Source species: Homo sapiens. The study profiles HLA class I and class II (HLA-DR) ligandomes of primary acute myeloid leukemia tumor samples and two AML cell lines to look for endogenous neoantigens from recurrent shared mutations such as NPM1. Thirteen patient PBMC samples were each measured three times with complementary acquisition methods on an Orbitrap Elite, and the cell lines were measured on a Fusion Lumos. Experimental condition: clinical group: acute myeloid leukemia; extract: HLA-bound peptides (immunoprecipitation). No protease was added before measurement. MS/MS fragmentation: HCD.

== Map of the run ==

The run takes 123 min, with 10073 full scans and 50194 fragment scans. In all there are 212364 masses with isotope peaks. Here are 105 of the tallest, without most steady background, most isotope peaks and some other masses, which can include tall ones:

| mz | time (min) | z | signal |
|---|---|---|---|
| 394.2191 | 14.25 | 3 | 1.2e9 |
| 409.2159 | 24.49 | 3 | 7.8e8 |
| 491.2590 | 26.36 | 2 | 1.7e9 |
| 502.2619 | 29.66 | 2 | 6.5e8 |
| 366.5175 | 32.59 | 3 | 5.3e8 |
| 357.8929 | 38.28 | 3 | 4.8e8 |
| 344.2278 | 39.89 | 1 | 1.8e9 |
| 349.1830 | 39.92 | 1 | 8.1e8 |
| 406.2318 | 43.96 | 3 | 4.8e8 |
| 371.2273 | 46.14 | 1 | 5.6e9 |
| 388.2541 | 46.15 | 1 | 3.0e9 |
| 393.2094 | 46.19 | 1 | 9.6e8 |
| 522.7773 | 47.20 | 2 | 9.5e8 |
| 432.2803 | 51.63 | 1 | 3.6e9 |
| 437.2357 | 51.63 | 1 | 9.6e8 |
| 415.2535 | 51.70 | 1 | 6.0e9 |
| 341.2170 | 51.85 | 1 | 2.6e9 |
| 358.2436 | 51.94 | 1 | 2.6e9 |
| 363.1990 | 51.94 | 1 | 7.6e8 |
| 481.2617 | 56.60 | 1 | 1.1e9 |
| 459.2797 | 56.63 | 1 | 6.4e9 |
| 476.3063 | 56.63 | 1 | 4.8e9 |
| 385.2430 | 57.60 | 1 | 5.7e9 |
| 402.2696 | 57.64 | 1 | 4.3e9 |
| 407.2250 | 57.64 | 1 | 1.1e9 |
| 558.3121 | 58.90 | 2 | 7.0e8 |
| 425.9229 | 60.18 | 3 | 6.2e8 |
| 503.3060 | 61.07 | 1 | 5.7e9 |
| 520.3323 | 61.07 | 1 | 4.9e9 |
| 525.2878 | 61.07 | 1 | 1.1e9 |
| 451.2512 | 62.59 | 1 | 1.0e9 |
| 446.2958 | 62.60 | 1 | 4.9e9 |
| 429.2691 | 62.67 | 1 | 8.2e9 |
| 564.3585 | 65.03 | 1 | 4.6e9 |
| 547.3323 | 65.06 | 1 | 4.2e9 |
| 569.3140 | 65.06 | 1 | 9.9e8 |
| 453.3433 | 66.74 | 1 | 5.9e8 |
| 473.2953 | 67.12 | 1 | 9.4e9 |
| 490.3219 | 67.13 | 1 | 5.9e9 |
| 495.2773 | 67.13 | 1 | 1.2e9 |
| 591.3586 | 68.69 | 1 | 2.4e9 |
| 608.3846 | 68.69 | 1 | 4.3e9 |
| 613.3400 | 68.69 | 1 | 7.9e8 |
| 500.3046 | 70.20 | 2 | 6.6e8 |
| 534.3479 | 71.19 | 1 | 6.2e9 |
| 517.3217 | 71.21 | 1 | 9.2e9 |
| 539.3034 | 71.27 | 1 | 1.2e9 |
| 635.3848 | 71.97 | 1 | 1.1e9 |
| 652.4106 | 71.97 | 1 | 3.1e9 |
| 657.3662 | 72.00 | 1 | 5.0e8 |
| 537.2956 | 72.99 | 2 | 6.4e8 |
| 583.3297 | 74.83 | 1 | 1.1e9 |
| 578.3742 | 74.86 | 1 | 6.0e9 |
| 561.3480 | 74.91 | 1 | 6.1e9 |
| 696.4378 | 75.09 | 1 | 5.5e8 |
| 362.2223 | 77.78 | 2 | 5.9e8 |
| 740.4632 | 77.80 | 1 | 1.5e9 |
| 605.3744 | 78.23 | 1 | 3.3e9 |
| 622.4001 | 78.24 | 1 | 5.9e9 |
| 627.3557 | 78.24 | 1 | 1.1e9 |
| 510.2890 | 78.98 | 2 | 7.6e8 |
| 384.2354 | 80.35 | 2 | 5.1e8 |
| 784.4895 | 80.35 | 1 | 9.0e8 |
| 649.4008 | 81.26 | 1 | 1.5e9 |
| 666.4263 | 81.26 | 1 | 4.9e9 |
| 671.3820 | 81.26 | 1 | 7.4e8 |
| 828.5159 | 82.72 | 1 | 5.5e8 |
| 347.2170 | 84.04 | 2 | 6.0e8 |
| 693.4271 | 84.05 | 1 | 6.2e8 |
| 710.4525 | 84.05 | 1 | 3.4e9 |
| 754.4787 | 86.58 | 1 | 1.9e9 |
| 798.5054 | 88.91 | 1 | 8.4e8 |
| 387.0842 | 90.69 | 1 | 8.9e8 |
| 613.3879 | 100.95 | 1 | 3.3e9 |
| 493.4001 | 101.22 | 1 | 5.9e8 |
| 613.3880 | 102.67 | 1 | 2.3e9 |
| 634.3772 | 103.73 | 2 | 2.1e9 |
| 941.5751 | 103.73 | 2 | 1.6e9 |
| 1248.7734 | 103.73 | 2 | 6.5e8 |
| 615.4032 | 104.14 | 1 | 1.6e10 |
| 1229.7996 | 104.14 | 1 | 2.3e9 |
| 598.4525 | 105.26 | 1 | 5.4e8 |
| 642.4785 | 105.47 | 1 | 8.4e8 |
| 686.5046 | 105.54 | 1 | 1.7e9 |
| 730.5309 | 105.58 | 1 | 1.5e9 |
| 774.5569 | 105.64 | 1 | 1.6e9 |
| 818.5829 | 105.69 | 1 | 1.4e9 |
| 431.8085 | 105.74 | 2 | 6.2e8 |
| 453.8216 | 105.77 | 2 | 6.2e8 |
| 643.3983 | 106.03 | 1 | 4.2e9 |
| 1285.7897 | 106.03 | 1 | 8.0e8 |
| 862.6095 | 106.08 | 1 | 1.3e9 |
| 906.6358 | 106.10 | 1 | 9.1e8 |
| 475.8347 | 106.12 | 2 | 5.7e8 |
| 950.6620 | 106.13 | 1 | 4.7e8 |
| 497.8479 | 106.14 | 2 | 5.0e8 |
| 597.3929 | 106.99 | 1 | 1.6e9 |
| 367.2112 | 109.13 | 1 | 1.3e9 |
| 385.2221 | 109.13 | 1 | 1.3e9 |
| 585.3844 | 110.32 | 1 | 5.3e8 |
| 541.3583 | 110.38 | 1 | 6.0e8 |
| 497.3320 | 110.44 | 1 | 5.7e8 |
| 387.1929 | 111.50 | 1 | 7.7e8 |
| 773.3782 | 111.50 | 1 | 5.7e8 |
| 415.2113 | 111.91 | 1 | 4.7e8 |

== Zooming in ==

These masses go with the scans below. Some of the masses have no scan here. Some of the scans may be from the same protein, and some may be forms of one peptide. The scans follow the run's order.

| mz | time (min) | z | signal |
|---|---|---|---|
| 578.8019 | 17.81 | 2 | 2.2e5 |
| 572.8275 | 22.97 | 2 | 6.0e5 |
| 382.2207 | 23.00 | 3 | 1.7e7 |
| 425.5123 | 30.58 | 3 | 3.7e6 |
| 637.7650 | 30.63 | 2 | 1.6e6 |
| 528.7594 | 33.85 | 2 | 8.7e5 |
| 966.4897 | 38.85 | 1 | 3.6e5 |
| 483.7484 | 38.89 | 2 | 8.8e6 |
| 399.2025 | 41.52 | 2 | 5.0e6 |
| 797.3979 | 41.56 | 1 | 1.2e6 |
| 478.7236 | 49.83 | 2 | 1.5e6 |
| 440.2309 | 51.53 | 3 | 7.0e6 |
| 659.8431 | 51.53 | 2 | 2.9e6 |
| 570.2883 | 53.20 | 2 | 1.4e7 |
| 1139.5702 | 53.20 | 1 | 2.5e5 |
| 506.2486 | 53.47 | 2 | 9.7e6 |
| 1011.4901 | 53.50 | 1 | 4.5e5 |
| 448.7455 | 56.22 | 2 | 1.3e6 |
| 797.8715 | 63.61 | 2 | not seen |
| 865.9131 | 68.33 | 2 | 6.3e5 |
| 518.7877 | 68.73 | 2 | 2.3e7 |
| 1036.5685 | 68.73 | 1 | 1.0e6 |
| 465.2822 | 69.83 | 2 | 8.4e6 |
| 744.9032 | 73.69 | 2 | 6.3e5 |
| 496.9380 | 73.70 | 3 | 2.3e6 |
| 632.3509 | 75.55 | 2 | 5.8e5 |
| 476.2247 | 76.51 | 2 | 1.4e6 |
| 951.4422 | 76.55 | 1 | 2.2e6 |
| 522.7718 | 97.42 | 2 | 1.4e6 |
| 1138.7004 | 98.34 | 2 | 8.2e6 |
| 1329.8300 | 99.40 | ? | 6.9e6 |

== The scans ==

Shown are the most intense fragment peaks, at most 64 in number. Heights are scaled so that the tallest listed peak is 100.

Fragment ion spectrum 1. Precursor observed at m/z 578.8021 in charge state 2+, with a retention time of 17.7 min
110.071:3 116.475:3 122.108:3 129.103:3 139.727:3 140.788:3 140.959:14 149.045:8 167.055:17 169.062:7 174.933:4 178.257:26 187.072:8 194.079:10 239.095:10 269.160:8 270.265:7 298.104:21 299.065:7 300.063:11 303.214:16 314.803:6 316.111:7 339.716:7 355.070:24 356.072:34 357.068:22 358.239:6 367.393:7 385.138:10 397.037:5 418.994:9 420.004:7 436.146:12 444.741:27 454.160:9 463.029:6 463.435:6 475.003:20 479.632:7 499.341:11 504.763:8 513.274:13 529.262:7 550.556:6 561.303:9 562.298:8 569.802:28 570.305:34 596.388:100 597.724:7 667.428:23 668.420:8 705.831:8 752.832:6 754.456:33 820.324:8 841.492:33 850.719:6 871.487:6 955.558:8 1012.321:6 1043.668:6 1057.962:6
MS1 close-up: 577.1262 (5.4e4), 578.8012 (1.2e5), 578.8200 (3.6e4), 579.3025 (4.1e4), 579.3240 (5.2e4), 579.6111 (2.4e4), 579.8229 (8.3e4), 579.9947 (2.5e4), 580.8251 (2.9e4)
Peak assignments: 499.341 y4 | 596.388 y5 | 667.428 y6 | 754.456 y7 | 841.492 y8 | 187.072 b2 | 316.111 b3 | 169.062 b2-H2O | 298.104 b3-H2O | 385.138 b4-H2O | 569.802 p-H2O^2 | 570.305 p-H2O^2 isotope
Hits:
- EGESSAPPRKV (confident, 99%)

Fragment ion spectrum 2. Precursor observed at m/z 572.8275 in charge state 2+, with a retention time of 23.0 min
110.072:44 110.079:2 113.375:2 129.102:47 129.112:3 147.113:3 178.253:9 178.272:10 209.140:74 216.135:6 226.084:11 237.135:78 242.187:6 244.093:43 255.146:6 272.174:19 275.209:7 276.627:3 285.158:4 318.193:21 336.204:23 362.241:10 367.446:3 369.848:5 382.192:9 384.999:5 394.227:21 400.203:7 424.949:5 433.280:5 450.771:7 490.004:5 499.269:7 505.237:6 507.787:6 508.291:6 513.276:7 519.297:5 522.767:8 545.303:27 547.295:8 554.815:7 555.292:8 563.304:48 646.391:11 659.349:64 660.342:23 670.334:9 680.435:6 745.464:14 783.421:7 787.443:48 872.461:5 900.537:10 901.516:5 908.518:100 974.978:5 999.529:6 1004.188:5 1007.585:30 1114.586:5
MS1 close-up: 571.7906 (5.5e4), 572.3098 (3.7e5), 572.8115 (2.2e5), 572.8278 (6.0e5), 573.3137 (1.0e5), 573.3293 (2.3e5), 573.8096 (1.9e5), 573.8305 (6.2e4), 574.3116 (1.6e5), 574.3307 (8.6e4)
Peak assignments: 147.113 y1 | 275.209 y2 | 362.241 y3 | 646.391 y6 | 745.464 y7 | 908.518 y8 | 1007.585 y9 | 237.135 b2 | 400.203 b3 | 499.269 b4 | 670.334 b6 | 783.421 b7 | 129.102 y1-H2O | 382.192 b3-H2O | 209.140 a2 | 216.135 int SK | 285.158 int GNI | 110.072 imm(H)
Hits:
- HVYVGNISKK (confident, 99%)

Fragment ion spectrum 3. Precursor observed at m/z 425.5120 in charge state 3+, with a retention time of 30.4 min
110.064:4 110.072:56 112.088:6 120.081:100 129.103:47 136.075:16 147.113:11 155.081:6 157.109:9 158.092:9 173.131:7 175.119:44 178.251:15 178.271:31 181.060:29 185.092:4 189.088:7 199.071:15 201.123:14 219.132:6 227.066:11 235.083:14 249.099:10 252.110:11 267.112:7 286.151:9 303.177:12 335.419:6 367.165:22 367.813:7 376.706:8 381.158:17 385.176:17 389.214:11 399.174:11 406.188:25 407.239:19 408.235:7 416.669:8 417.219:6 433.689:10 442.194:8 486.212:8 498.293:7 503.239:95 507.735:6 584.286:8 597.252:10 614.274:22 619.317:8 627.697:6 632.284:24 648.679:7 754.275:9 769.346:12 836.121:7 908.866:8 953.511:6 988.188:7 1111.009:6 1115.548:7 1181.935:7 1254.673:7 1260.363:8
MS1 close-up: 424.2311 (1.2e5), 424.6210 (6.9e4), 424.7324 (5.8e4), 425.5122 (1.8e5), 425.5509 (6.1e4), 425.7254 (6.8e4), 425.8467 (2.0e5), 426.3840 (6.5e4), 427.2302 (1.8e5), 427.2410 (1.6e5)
Peak assignments: 175.119 y1 | 303.177 y2 | 406.188 y3 | 503.239 y4 | 632.284 y5 | 769.346 y6 | 385.176 y6^2 | 442.194 y7^2 | 157.109 y1-H2O | 158.092 y1-NH3 | 286.151 y2-NH3 | 486.212 y4-NH3 | 614.274 y5-H2O | 433.689 y7-NH3^2 | 227.066 b2-H2O | 754.275 b6-H2O | 249.099 int HE-H2O | 252.110 int NH | 267.112 int HE | 110.072 imm(H) | 112.088 imm(R-NH3) | 120.081 imm(F)
Hits:
- EDFNHEPCQR (confident, 99%)

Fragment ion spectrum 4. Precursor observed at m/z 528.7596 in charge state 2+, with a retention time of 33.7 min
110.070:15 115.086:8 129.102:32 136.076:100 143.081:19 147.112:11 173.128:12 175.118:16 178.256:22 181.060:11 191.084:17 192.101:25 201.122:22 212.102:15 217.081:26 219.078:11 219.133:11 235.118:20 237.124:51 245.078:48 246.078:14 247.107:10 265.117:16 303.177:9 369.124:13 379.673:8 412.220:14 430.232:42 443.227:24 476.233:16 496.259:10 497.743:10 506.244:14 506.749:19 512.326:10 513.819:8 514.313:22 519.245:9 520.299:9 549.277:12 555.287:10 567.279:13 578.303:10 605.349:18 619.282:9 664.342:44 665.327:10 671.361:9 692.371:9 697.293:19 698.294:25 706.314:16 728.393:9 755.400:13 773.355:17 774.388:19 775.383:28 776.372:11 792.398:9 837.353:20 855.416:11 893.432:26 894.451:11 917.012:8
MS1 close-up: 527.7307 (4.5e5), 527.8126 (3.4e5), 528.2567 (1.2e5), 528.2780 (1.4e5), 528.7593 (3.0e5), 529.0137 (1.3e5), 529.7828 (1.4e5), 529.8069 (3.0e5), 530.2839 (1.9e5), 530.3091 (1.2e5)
Peak assignments: 219.133 y2 | 430.232 y4 | 567.279 y5 | 664.342 y6 | 792.398 y7 | 893.432 y8 | 265.117 b2 | 201.122 y2-H2O | 412.220 y4-H2O | 549.277 y5-H2O | 774.388 y7-H2O | 775.383 y7-NH3 | 247.107 b2-H2O | 706.314 b6-H2O | 237.124 a2 | 110.070 imm(H) | 136.076 imm(Y)
Hits:
- YTQPHPNTV (confident, 99%)

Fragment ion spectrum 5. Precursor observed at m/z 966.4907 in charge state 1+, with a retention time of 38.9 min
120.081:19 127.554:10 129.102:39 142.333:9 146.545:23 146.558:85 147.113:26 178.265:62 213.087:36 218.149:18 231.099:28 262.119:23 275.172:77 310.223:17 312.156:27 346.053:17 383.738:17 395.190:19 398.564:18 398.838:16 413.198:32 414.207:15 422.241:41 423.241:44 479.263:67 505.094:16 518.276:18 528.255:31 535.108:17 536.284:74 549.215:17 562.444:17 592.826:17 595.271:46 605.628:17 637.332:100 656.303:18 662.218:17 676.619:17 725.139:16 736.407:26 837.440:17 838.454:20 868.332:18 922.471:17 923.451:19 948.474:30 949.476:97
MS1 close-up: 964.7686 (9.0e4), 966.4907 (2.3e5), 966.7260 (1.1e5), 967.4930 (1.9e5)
Peak assignments: 147.113 y1 | 218.149 y2 | 275.172 y3 | 422.241 y4 | 479.263 y5 | 536.284 y6 | 637.332 y7 | 736.407 y8 | 837.440 y9 | 231.099 b2 | 129.102 y1-H2O | 948.474 p-H2O | 949.476 p-NH3 | 262.119 int GGF | 120.081 imm(F)
Hits:
- ETVTGGFGAK (confident, 99%)

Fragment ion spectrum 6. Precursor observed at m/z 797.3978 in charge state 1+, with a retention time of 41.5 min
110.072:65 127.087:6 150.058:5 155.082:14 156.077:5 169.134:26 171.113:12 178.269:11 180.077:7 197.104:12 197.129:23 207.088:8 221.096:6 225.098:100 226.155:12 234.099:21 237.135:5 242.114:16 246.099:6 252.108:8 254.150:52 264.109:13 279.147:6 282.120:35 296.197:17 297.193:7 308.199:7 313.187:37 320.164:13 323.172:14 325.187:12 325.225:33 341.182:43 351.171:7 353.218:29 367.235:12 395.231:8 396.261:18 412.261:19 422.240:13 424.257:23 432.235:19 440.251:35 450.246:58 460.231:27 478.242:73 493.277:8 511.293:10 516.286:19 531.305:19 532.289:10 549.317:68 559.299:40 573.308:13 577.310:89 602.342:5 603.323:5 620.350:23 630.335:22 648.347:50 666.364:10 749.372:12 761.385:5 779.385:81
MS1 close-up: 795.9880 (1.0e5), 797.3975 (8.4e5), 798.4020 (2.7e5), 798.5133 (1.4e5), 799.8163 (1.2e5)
Peak assignments: 150.058 y1 | 221.096 y2 | 320.164 y3 | 516.286 y5 | 573.308 y6 | 225.098 b2 | 282.120 b3 | 478.242 b5 | 577.310 b6 | 648.347 b7 | 460.231 b5-H2O | 559.299 b6-H2O | 630.335 b7-H2O | 197.104 a2 | 450.246 a5 | 549.317 a6 | 620.350 a7 | 779.385 p-H2O | 127.087 int GP-CO | 155.082 int GP | 169.134 int PV-CO | 171.113 int VA | 197.129 int PV | 242.114 int SGP | 254.150 int GPV | 296.197 int PVV | 341.182 int SGPV | 353.218 int GPVV | 367.235 int PVVA | 110.072 imm(H)
Hits:
- HSGPVVAM (confident, 99%)

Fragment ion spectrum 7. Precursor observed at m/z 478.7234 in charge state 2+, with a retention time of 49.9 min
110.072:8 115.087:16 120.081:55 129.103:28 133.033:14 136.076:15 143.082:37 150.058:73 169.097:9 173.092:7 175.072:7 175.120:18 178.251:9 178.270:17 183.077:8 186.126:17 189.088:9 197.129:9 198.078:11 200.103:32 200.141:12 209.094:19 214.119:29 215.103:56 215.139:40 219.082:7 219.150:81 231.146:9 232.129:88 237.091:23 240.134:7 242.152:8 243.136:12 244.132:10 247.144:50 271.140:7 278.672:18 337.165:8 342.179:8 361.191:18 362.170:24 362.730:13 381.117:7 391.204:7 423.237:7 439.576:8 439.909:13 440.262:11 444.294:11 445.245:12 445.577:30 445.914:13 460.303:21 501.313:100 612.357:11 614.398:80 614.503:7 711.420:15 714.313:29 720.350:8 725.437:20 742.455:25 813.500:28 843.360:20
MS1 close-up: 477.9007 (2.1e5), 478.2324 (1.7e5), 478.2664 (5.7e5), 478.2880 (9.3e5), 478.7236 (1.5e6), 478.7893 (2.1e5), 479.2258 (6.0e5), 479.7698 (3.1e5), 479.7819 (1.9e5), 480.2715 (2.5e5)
Peak assignments: 150.058 y1 | 237.091 y2 | 714.313 y6 | 843.360 y7 | 243.136 b2 | 720.350 b6 | 219.082 y2-H2O | 215.139 a2 | 120.081 imm(F)
Hits:
- LEKDFSSM (fairly confident, 90%)

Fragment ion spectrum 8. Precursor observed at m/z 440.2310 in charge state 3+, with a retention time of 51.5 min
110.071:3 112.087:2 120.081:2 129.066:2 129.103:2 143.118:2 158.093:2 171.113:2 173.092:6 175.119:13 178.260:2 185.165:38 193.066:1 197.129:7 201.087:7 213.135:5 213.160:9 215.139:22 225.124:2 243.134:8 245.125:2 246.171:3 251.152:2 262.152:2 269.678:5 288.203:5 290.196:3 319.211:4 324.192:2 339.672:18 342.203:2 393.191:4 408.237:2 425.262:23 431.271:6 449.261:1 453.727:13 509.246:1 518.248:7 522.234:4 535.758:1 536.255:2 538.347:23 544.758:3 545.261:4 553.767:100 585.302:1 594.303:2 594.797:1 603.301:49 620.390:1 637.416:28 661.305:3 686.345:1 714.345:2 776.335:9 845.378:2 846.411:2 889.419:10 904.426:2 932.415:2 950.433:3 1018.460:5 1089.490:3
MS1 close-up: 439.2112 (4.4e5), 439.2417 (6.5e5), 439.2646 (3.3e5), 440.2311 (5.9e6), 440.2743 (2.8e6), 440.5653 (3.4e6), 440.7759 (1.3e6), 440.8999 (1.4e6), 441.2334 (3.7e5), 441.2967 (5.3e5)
Peak assignments: 175.119 y1 | 262.152 y2 | 393.191 y3 | 522.234 y4 | 339.672 y5^2 | 453.727 y7^2 | 518.248 y8^2 | 553.767 y9^2 | 603.301 y10^2 | 213.160 b2 | 158.093 y1-NH3 | 245.125 y2-NH3 | 661.305 y5-NH3 | 776.335 y6-NH3 | 889.419 y7-NH3 | 1018.460 y8-NH3 | 509.246 y8-H2O^2 | 544.758 y9-H2O^2 | 185.165 a2 | 143.118 int VA-CO | 171.113 int VA | 173.092 int AE-CO | 201.087 int AE | 215.139 int EL-CO | 225.124 int EL-H2O | 243.134 int EL | 112.087 imm(R-NH3)
Hits:
- IVAELDREMSR (confident, 99%)

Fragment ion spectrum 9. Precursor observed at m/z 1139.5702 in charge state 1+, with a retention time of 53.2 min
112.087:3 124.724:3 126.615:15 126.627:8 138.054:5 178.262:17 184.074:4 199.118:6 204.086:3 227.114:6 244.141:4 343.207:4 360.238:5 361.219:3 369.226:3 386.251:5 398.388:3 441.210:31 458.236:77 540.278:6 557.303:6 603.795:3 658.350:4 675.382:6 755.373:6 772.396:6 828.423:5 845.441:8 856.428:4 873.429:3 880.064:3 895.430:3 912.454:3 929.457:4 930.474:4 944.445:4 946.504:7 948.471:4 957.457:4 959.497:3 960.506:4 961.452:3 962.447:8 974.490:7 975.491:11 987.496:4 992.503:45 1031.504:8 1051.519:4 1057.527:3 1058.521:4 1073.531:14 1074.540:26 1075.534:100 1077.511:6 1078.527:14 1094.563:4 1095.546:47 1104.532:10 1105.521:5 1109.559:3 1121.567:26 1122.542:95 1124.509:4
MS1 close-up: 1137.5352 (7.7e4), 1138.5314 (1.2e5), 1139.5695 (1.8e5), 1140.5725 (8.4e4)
Peak assignments: 244.141 b2 | 343.207 b3 | 458.236 b4 | 557.303 b5 | 658.350 b6 | 772.396 b7 | 873.429 b8 | 974.490 b9 | 540.278 b5-NH3 | 755.373 b7-NH3 | 856.428 b8-NH3 | 957.457 b9-NH3 | 845.441 a8 | 1121.567 p-H2O | 1122.542 p-NH3 | 112.087 imm(R-NH3)
Hits:
- RSVDVTNTTF (confident, 99%)

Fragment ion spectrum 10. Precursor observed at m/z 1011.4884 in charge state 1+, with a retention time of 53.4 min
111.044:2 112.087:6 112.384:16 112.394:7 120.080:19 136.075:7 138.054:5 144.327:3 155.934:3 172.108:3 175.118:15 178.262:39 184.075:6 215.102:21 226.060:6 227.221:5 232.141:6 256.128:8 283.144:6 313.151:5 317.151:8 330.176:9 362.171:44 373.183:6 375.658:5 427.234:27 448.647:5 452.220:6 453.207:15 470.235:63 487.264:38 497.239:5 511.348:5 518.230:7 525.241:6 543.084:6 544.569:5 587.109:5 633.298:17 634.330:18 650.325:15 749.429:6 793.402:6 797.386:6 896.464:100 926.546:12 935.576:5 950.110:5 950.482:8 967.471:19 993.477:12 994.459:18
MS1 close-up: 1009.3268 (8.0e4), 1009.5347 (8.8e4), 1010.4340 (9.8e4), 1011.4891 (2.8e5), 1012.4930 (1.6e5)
Peak assignments: 175.118 y1 | 232.141 y2 | 487.264 y5 | 650.325 y6 | 797.386 y7 | 896.464 y8 | 215.102 b2 | 362.171 b3 | 525.241 b4 | 373.183 y4-NH3 | 470.235 y5-NH3 | 633.298 y6-NH3 | 497.239 a4 | 993.477 p-H2O | 994.459 p-NH3 | 256.128 int PGT | 313.151 int PGTG | 112.087 imm(R-NH3) | 120.080 imm(F) | 136.075 imm(Y)
Hits:
- DVFYPGTGR (confident, 99%)

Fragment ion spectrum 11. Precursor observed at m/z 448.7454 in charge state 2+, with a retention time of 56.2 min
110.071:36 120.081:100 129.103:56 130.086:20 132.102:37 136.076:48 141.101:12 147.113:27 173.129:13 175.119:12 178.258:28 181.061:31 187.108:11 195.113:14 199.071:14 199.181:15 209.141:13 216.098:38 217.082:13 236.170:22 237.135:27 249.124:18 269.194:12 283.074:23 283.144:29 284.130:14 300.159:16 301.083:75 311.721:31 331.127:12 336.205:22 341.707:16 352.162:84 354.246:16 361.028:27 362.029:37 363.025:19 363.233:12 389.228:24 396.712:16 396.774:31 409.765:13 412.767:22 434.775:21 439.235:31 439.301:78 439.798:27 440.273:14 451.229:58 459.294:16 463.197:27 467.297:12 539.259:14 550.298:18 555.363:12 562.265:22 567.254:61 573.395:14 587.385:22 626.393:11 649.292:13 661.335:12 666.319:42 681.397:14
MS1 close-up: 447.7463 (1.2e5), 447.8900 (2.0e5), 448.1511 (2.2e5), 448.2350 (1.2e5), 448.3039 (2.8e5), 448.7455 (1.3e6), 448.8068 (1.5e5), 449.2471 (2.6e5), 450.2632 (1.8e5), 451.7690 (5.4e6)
Peak assignments: 132.102 y1 | 467.297 y4 | 681.397 y6 | 216.098 b2 | 331.127 b3 | 567.254 b5 | 284.130 b5^2 | 666.319 b6 | 396.712 y7-NH3^2 | 199.071 b2-NH3 | 649.292 b6-NH3 | 539.259 a5 | 110.071 imm(H)
Hits:
- SQDVHVVL (confident, 99%)

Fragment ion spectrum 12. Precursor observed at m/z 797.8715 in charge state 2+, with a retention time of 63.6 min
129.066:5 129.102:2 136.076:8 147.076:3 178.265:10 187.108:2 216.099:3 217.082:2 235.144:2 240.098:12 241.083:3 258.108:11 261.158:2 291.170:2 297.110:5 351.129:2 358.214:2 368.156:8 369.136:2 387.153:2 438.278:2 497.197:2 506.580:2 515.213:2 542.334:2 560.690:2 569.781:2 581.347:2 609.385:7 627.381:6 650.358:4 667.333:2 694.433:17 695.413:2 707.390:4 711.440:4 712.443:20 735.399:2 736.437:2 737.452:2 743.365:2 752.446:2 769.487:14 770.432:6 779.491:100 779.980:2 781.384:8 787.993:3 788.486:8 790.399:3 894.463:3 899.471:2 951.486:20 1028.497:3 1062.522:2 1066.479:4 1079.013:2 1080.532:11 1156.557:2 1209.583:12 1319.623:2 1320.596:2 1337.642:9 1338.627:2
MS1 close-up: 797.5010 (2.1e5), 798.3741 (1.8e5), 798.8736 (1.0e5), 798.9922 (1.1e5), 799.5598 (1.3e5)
Peak assignments: 297.110 y2 | 667.333 y5 | 781.384 y6 | 894.463 y7 | 951.486 y8 | 1080.532 y9 | 1209.583 y10 | 1337.642 y11 | 258.108 b2 | 515.213 b4 | 1062.522 y9-H2O | 1319.623 y11-H2O | 1320.596 y11-NH3 | 240.098 b2-H2O | 241.083 b2-NH3 | 368.156 b3-H2O | 369.136 b3-NH3 | 497.197 b4-H2O | 1066.479 b9-H2O | 387.153 int QEE | 136.076 imm(Y)
Hits:
- EQQEEGINRLTDY (confident, 99%)

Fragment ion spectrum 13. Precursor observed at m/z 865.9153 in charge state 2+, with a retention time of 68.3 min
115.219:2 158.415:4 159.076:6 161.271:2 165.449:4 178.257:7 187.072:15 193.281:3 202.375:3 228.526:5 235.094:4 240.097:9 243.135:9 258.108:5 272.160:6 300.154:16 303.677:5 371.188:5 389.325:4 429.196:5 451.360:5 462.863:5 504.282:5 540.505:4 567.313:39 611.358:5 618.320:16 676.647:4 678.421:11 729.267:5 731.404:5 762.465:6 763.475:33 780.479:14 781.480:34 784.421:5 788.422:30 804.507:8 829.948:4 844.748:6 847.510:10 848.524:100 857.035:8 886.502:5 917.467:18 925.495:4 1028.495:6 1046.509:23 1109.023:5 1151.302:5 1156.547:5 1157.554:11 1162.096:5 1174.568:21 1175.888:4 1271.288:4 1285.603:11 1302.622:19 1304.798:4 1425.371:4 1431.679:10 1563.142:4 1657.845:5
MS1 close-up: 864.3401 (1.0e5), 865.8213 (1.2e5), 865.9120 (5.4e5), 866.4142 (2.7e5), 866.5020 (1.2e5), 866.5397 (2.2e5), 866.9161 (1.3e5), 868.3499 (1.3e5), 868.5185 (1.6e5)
Peak assignments: 235.094 y2 | 504.282 y4 | 618.320 y5 | 731.404 y6 | 788.422 y7 | 917.467 y8 | 1046.509 y9 | 1174.568 y10 | 1302.622 y11 | 1431.679 y12 | 187.072 b2 | 300.154 b3 | 429.196 b4 | 1028.495 y9-H2O | 1156.547 y10-H2O | 1157.554 y10-NH3 | 1285.603 y11-NH3 | 159.076 a2 | 272.160 a3
Hits:
- DALEQQEEGINRLTD (confident, 99%)

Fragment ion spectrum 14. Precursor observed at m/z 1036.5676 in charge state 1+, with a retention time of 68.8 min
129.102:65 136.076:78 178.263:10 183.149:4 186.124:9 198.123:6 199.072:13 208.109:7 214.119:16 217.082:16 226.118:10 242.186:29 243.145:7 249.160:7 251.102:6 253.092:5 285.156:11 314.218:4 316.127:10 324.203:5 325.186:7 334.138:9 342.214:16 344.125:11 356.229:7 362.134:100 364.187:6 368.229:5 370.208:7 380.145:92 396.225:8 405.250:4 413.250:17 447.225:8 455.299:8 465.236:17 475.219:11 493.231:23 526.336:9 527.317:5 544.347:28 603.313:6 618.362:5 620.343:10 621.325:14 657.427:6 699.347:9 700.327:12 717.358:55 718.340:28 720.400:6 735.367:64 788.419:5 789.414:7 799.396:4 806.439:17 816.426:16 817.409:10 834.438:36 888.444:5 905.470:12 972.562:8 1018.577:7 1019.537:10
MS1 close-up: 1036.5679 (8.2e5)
Peak assignments: 544.347 y5 | 657.427 y6 | 217.082 b2 | 380.145 b3 | 493.231 b4 | 621.325 b5 | 735.367 b6 | 834.438 b7 | 905.470 b8 | 527.317 y5-NH3 | 475.219 b4-H2O | 603.313 b5-H2O | 717.358 b6-H2O | 718.340 b6-NH3 | 816.426 b7-H2O | 817.409 b7-NH3 | 888.444 b8-NH3 | 465.236 a4 | 806.439 a7 | 1019.537 p-NH3 | 186.124 int NV-CO | 214.119 int NV | 242.186 int LK | 243.145 int KN | 251.102 int SY | 285.156 int NVA | 342.214 int KNV | 356.229 int LKN | 364.187 int SYL | 405.250 int YLK | 413.250 int KNVA | 455.299 int LKNV | 136.076 imm(Y)
Hits:
- ESYLKNVAL (confident, 99%)

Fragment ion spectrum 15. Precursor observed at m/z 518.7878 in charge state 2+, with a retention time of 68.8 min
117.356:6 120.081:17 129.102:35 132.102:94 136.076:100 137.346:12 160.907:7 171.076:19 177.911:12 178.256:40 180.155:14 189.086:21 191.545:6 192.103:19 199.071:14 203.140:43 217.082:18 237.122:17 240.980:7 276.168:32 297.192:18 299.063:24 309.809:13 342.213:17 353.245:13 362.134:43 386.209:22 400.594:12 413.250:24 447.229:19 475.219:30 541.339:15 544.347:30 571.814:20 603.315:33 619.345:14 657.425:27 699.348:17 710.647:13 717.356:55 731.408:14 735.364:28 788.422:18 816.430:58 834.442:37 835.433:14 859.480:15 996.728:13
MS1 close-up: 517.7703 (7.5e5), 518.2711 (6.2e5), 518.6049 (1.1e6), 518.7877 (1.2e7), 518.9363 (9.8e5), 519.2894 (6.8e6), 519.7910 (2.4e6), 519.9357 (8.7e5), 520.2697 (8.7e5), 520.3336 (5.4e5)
Same neutral mass as scan 14, in a different charge state and at about the same time. Shared peaks include that scan's b2, b6, b7, y5 and y6.
Peak assignments: 132.102 y1 | 203.140 y2 | 544.347 y5 | 657.425 y6 | 217.082 b2 | 735.364 b6 | 834.442 b7 | 199.071 b2-H2O | 362.134 b3-H2O | 475.219 b4-H2O | 603.315 b5-H2O | 717.356 b6-H2O | 816.430 b7-H2O | 189.086 a2 | 342.213 int KNV | 413.250 int KNVA | 136.076 imm(Y)
Hits:
- ESYLKNVAL (confident, 99%)

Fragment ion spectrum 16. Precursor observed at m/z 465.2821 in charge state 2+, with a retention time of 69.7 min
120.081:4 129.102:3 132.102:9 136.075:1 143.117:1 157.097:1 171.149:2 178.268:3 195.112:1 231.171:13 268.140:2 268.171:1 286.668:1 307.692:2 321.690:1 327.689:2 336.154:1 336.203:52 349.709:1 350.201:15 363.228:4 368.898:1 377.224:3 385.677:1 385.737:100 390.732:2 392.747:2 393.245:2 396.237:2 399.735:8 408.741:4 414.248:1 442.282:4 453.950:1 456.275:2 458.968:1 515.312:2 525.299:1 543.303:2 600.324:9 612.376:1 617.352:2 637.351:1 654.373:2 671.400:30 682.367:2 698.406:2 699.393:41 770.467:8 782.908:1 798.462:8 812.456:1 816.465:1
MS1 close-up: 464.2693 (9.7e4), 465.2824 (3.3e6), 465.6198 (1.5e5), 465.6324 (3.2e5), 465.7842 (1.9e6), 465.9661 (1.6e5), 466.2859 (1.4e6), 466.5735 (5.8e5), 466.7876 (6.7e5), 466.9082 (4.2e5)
Peak assignments: 132.102 y1 | 231.171 y2 | 268.140 b2 | 396.237 b3 | 543.303 b4 | 600.324 b5 | 699.393 b6 | 350.201 b6^2 | 798.462 b7 | 399.735 b7^2 | 525.299 b4-H2O | 682.367 b6-NH3 | 390.732 b7-H2O^2 | 515.312 a4 | 671.400 a6 | 770.467 a7 | 456.275 p-H2O^2 | 120.081 imm(F)
Hits:
- (-17.03)-QRKFGVVL (confident, 99%)

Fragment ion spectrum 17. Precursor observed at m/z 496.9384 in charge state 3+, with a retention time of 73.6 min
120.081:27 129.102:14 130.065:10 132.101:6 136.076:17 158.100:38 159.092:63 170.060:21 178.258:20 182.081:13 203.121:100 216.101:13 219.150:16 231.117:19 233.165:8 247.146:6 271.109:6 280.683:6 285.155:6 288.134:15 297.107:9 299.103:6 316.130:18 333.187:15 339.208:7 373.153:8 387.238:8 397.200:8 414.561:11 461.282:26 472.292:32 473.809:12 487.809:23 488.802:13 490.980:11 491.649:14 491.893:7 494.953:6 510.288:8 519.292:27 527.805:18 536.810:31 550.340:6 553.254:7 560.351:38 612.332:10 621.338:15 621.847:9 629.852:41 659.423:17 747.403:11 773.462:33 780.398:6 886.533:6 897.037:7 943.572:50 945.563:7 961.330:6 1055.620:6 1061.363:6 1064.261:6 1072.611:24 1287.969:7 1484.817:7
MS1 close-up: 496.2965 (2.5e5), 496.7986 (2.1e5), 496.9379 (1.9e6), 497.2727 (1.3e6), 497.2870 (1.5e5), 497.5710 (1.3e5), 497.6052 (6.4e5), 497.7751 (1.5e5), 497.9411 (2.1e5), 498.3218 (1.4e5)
Peak assignments: 333.187 y3 | 461.282 y4 | 560.351 y5 | 280.683 y5^2 | 659.423 y6 | 773.462 y7 | 387.238 y7^2 | 886.533 y8 | 943.572 y9 | 472.292 y9^2 | 1072.611 y10 | 536.810 y10^2 | 629.852 y11^2 | 231.117 b2 | 527.805 y10-H2O^2 | 621.338 y11-NH3^2 | 203.121 a2 | 285.155 int GLN | 288.134 int WE-CO | 316.130 int WE | 373.153 int WEG | 159.092 imm(W)
Hits:
- MVWEGLNVVKTGR (confident, 99%)

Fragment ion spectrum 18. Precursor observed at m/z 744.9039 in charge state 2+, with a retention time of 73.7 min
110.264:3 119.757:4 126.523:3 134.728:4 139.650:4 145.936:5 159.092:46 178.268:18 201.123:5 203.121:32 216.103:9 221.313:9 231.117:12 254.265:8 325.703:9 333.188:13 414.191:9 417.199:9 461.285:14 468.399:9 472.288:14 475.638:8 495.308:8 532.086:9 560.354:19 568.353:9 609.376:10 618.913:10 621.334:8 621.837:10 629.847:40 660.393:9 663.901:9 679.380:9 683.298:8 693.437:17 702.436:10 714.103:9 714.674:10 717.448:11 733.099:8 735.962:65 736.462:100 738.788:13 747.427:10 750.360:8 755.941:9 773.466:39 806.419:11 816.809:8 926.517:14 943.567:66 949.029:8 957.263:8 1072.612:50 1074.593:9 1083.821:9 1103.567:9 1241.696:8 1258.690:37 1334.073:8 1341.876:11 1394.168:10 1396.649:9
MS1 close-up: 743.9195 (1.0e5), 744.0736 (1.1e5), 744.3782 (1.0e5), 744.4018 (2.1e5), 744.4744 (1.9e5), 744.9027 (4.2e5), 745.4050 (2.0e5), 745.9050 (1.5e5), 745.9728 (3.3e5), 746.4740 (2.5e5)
Same neutral mass as scan 17, in a different charge state and at about the same time. The peaks in common include scan 17's y3, y4, y5, y7, y9, y9^2, y10 and y11^2.
Peak assignments: 333.188 y3 | 461.285 y4 | 560.354 y5 | 773.466 y7 | 943.567 y9 | 472.288 y9^2 | 1072.612 y10 | 1258.690 y11 | 629.847 y11^2 | 679.380 y12^2 | 231.117 b2 | 417.199 b3 | 621.334 y11-NH3^2 | 203.121 a2 | 159.092 imm(W) | 621.837 y11-NH3^2 isotope
Hits:
- MVWEGLNVVKTGR (confident, 99%)

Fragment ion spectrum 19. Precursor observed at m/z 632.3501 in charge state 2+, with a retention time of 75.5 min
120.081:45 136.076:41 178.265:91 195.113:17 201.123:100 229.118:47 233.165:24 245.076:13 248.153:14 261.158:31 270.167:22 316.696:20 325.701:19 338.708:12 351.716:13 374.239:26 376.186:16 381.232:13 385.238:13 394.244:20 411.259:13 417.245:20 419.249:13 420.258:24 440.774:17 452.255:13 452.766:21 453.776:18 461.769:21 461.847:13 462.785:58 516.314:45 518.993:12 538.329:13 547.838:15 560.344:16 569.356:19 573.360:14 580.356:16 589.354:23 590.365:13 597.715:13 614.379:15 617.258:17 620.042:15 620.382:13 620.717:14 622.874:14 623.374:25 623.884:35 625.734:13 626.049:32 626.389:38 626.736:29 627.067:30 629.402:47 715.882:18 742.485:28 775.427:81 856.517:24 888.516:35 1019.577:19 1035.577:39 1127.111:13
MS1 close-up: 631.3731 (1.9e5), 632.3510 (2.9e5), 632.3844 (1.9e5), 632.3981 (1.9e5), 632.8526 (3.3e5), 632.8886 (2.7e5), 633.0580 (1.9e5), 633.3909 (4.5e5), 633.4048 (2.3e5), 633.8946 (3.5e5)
Peak assignments: 261.158 y2 | 374.239 y3 | 560.344 y5 | 775.427 y7 | 888.516 y8 | 1035.577 y9 | 229.118 b2 | 376.186 b3 | 201.123 a2 | 120.081 imm(F)
Hits:
- DIFLSQSVINK (fairly confident, 90%)

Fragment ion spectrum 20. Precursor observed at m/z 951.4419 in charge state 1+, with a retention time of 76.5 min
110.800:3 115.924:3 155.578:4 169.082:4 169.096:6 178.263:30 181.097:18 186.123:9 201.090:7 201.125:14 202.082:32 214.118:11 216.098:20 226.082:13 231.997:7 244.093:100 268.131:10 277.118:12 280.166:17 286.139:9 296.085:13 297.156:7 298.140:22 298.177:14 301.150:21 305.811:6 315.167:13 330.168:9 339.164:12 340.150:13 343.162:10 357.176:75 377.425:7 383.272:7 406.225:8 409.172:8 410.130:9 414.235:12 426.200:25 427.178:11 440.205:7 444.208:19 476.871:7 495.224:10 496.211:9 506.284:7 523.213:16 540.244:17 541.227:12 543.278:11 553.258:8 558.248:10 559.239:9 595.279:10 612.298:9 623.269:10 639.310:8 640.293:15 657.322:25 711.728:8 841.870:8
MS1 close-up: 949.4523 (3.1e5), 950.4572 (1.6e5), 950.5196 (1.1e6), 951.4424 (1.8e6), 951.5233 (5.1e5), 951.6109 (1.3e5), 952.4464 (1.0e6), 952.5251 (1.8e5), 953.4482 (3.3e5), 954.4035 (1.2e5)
Peak assignments: 595.279 y5 | 244.093 b2 | 357.176 b3 | 444.208 b4 | 558.248 b5 | 657.322 b6 | 277.118 y2-H2O | 426.200 b4-H2O | 427.178 b4-NH3 | 540.244 b5-H2O | 541.227 b5-NH3 | 639.310 b6-H2O | 640.293 b6-NH3 | 216.098 a2 | 186.123 int NV-CO | 201.125 int LS | 202.082 int SN | 214.118 int NV | 297.156 int LSN-H2O | 301.150 int SNV | 315.167 int LSN | 330.168 int ELS | 343.162 int NVE | 414.235 int LSNV
Hits:
- NELSNVEF (confident, 98%)

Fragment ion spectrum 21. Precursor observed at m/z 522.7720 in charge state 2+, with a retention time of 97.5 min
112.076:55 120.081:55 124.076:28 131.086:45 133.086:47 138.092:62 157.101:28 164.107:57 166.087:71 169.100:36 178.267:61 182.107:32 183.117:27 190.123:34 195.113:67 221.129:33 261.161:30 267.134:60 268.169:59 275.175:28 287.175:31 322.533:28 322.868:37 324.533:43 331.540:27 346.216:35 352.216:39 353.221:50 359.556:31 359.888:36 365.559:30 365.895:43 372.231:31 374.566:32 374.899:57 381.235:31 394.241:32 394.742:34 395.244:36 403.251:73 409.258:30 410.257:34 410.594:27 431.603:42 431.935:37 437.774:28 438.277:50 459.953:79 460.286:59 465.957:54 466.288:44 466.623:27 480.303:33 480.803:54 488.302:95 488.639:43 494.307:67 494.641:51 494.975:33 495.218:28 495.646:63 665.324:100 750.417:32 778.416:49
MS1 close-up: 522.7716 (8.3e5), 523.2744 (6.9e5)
Peak assignments: 166.087 y1 | 267.134 y2 | 495.218 b4 | 665.324 b6 | 778.416 b7 | 750.417 a7 | 120.081 imm(F)
Hits:
- HEDLLGLTF (fairly confident, 90%)

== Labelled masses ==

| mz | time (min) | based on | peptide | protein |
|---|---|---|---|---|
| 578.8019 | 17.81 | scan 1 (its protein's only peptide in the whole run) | EGESSAPPRKV | DDA1 (rests on one peptide) |
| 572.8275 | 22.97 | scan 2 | HVYVGNISKK | ICE1 |
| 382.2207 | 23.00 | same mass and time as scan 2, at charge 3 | HVYVGNISKK | ICE1 |
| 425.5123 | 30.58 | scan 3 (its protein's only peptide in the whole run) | EDFNHEPCQR | ACTMAP (rests on one peptide) |
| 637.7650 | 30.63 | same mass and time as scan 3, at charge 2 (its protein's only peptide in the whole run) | EDFNHEPCQR | ACTMAP (rests on one peptide) |
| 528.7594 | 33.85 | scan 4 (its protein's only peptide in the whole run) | YTQPHPNTV | STMN3 (rests on one peptide) |
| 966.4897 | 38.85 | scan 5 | ETVTGGFGAK | CCDC86 |
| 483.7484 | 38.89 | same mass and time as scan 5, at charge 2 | ETVTGGFGAK | CCDC86 |
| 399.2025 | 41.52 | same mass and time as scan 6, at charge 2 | HSGPVVAM | NME1 |
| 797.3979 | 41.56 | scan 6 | HSGPVVAM | NME1 |
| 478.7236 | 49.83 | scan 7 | LEKDFSSM | RPL3 |
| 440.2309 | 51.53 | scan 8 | IVAELDREMSR | COPE |
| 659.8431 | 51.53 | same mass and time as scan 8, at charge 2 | IVAELDREMSR | COPE |
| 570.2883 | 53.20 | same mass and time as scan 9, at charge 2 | RSVDVTNTTF | COPE |
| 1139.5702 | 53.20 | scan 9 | RSVDVTNTTF | COPE |
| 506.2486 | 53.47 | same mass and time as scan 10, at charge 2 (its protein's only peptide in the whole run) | DVFYPGTGR | NFIX (rests on one peptide) |
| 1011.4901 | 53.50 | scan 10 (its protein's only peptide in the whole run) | DVFYPGTGR | NFIX (rests on one peptide) |
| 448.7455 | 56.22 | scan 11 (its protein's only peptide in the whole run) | SQDVHVVL | NSFL1C (rests on one peptide) |
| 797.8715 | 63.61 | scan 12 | EQQEEGINRLTDY | ARL6IP5 |
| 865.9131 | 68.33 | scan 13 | DALEQQEEGINRLTD | ARL6IP5 |
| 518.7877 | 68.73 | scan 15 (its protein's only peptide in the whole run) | ESYLKNVAL | GINS4 (rests on one peptide) |
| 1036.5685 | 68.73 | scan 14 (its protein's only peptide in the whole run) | ESYLKNVAL | GINS4 (rests on one peptide) |
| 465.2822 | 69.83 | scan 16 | (-17.03)-QRKFGVVL | COPE |
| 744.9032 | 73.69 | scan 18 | MVWEGLNVVKTGR | NME1 (or a close relative) |
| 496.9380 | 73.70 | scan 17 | MVWEGLNVVKTGR | NME1 (or a close relative) |
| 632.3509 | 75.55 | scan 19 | DIFLSQSVINK | ICE1 |
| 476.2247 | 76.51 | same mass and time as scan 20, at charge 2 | NELSNVEF | TRMT2A |
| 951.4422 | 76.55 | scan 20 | NELSNVEF | TRMT2A |
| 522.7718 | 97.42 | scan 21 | HEDLLGLTF | TRMT2A |
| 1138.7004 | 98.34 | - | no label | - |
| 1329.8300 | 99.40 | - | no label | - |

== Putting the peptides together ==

- Scans 2 and 19: 2 peptides of Little elongation complex subunit 1 (ICE1, Q9Y2F5). These scans cover residues 1936-1945 and 2038-2048 of its 2266 residues.
- Scans 6, 17 and 18: 2 peptides of Nucleoside diphosphate kinase A (NME1, P15531). These scans cover residues 69-88 of its 152 residues. 1 of the peptides could also come from a close relative.
- Scans 8, 9 and 16: 3 peptides of Coatomer subunit epsilon (COPE, O14579). These scans cover residues 63-70 and 100-119 of its 308 residues.
- Scans 12 and 13: 2 peptides of PRA1 family protein 3 (ARL6IP5, O75915). These scans cover residues 167-182 of its 188 residues.
- Scans 20 and 21: 2 peptides of tRNA (uracil-5-)-methyltransferase homolog A (TRMT2A, Q8IZ69). These scans cover residues 394-402 and 477-484 of its 625 residues.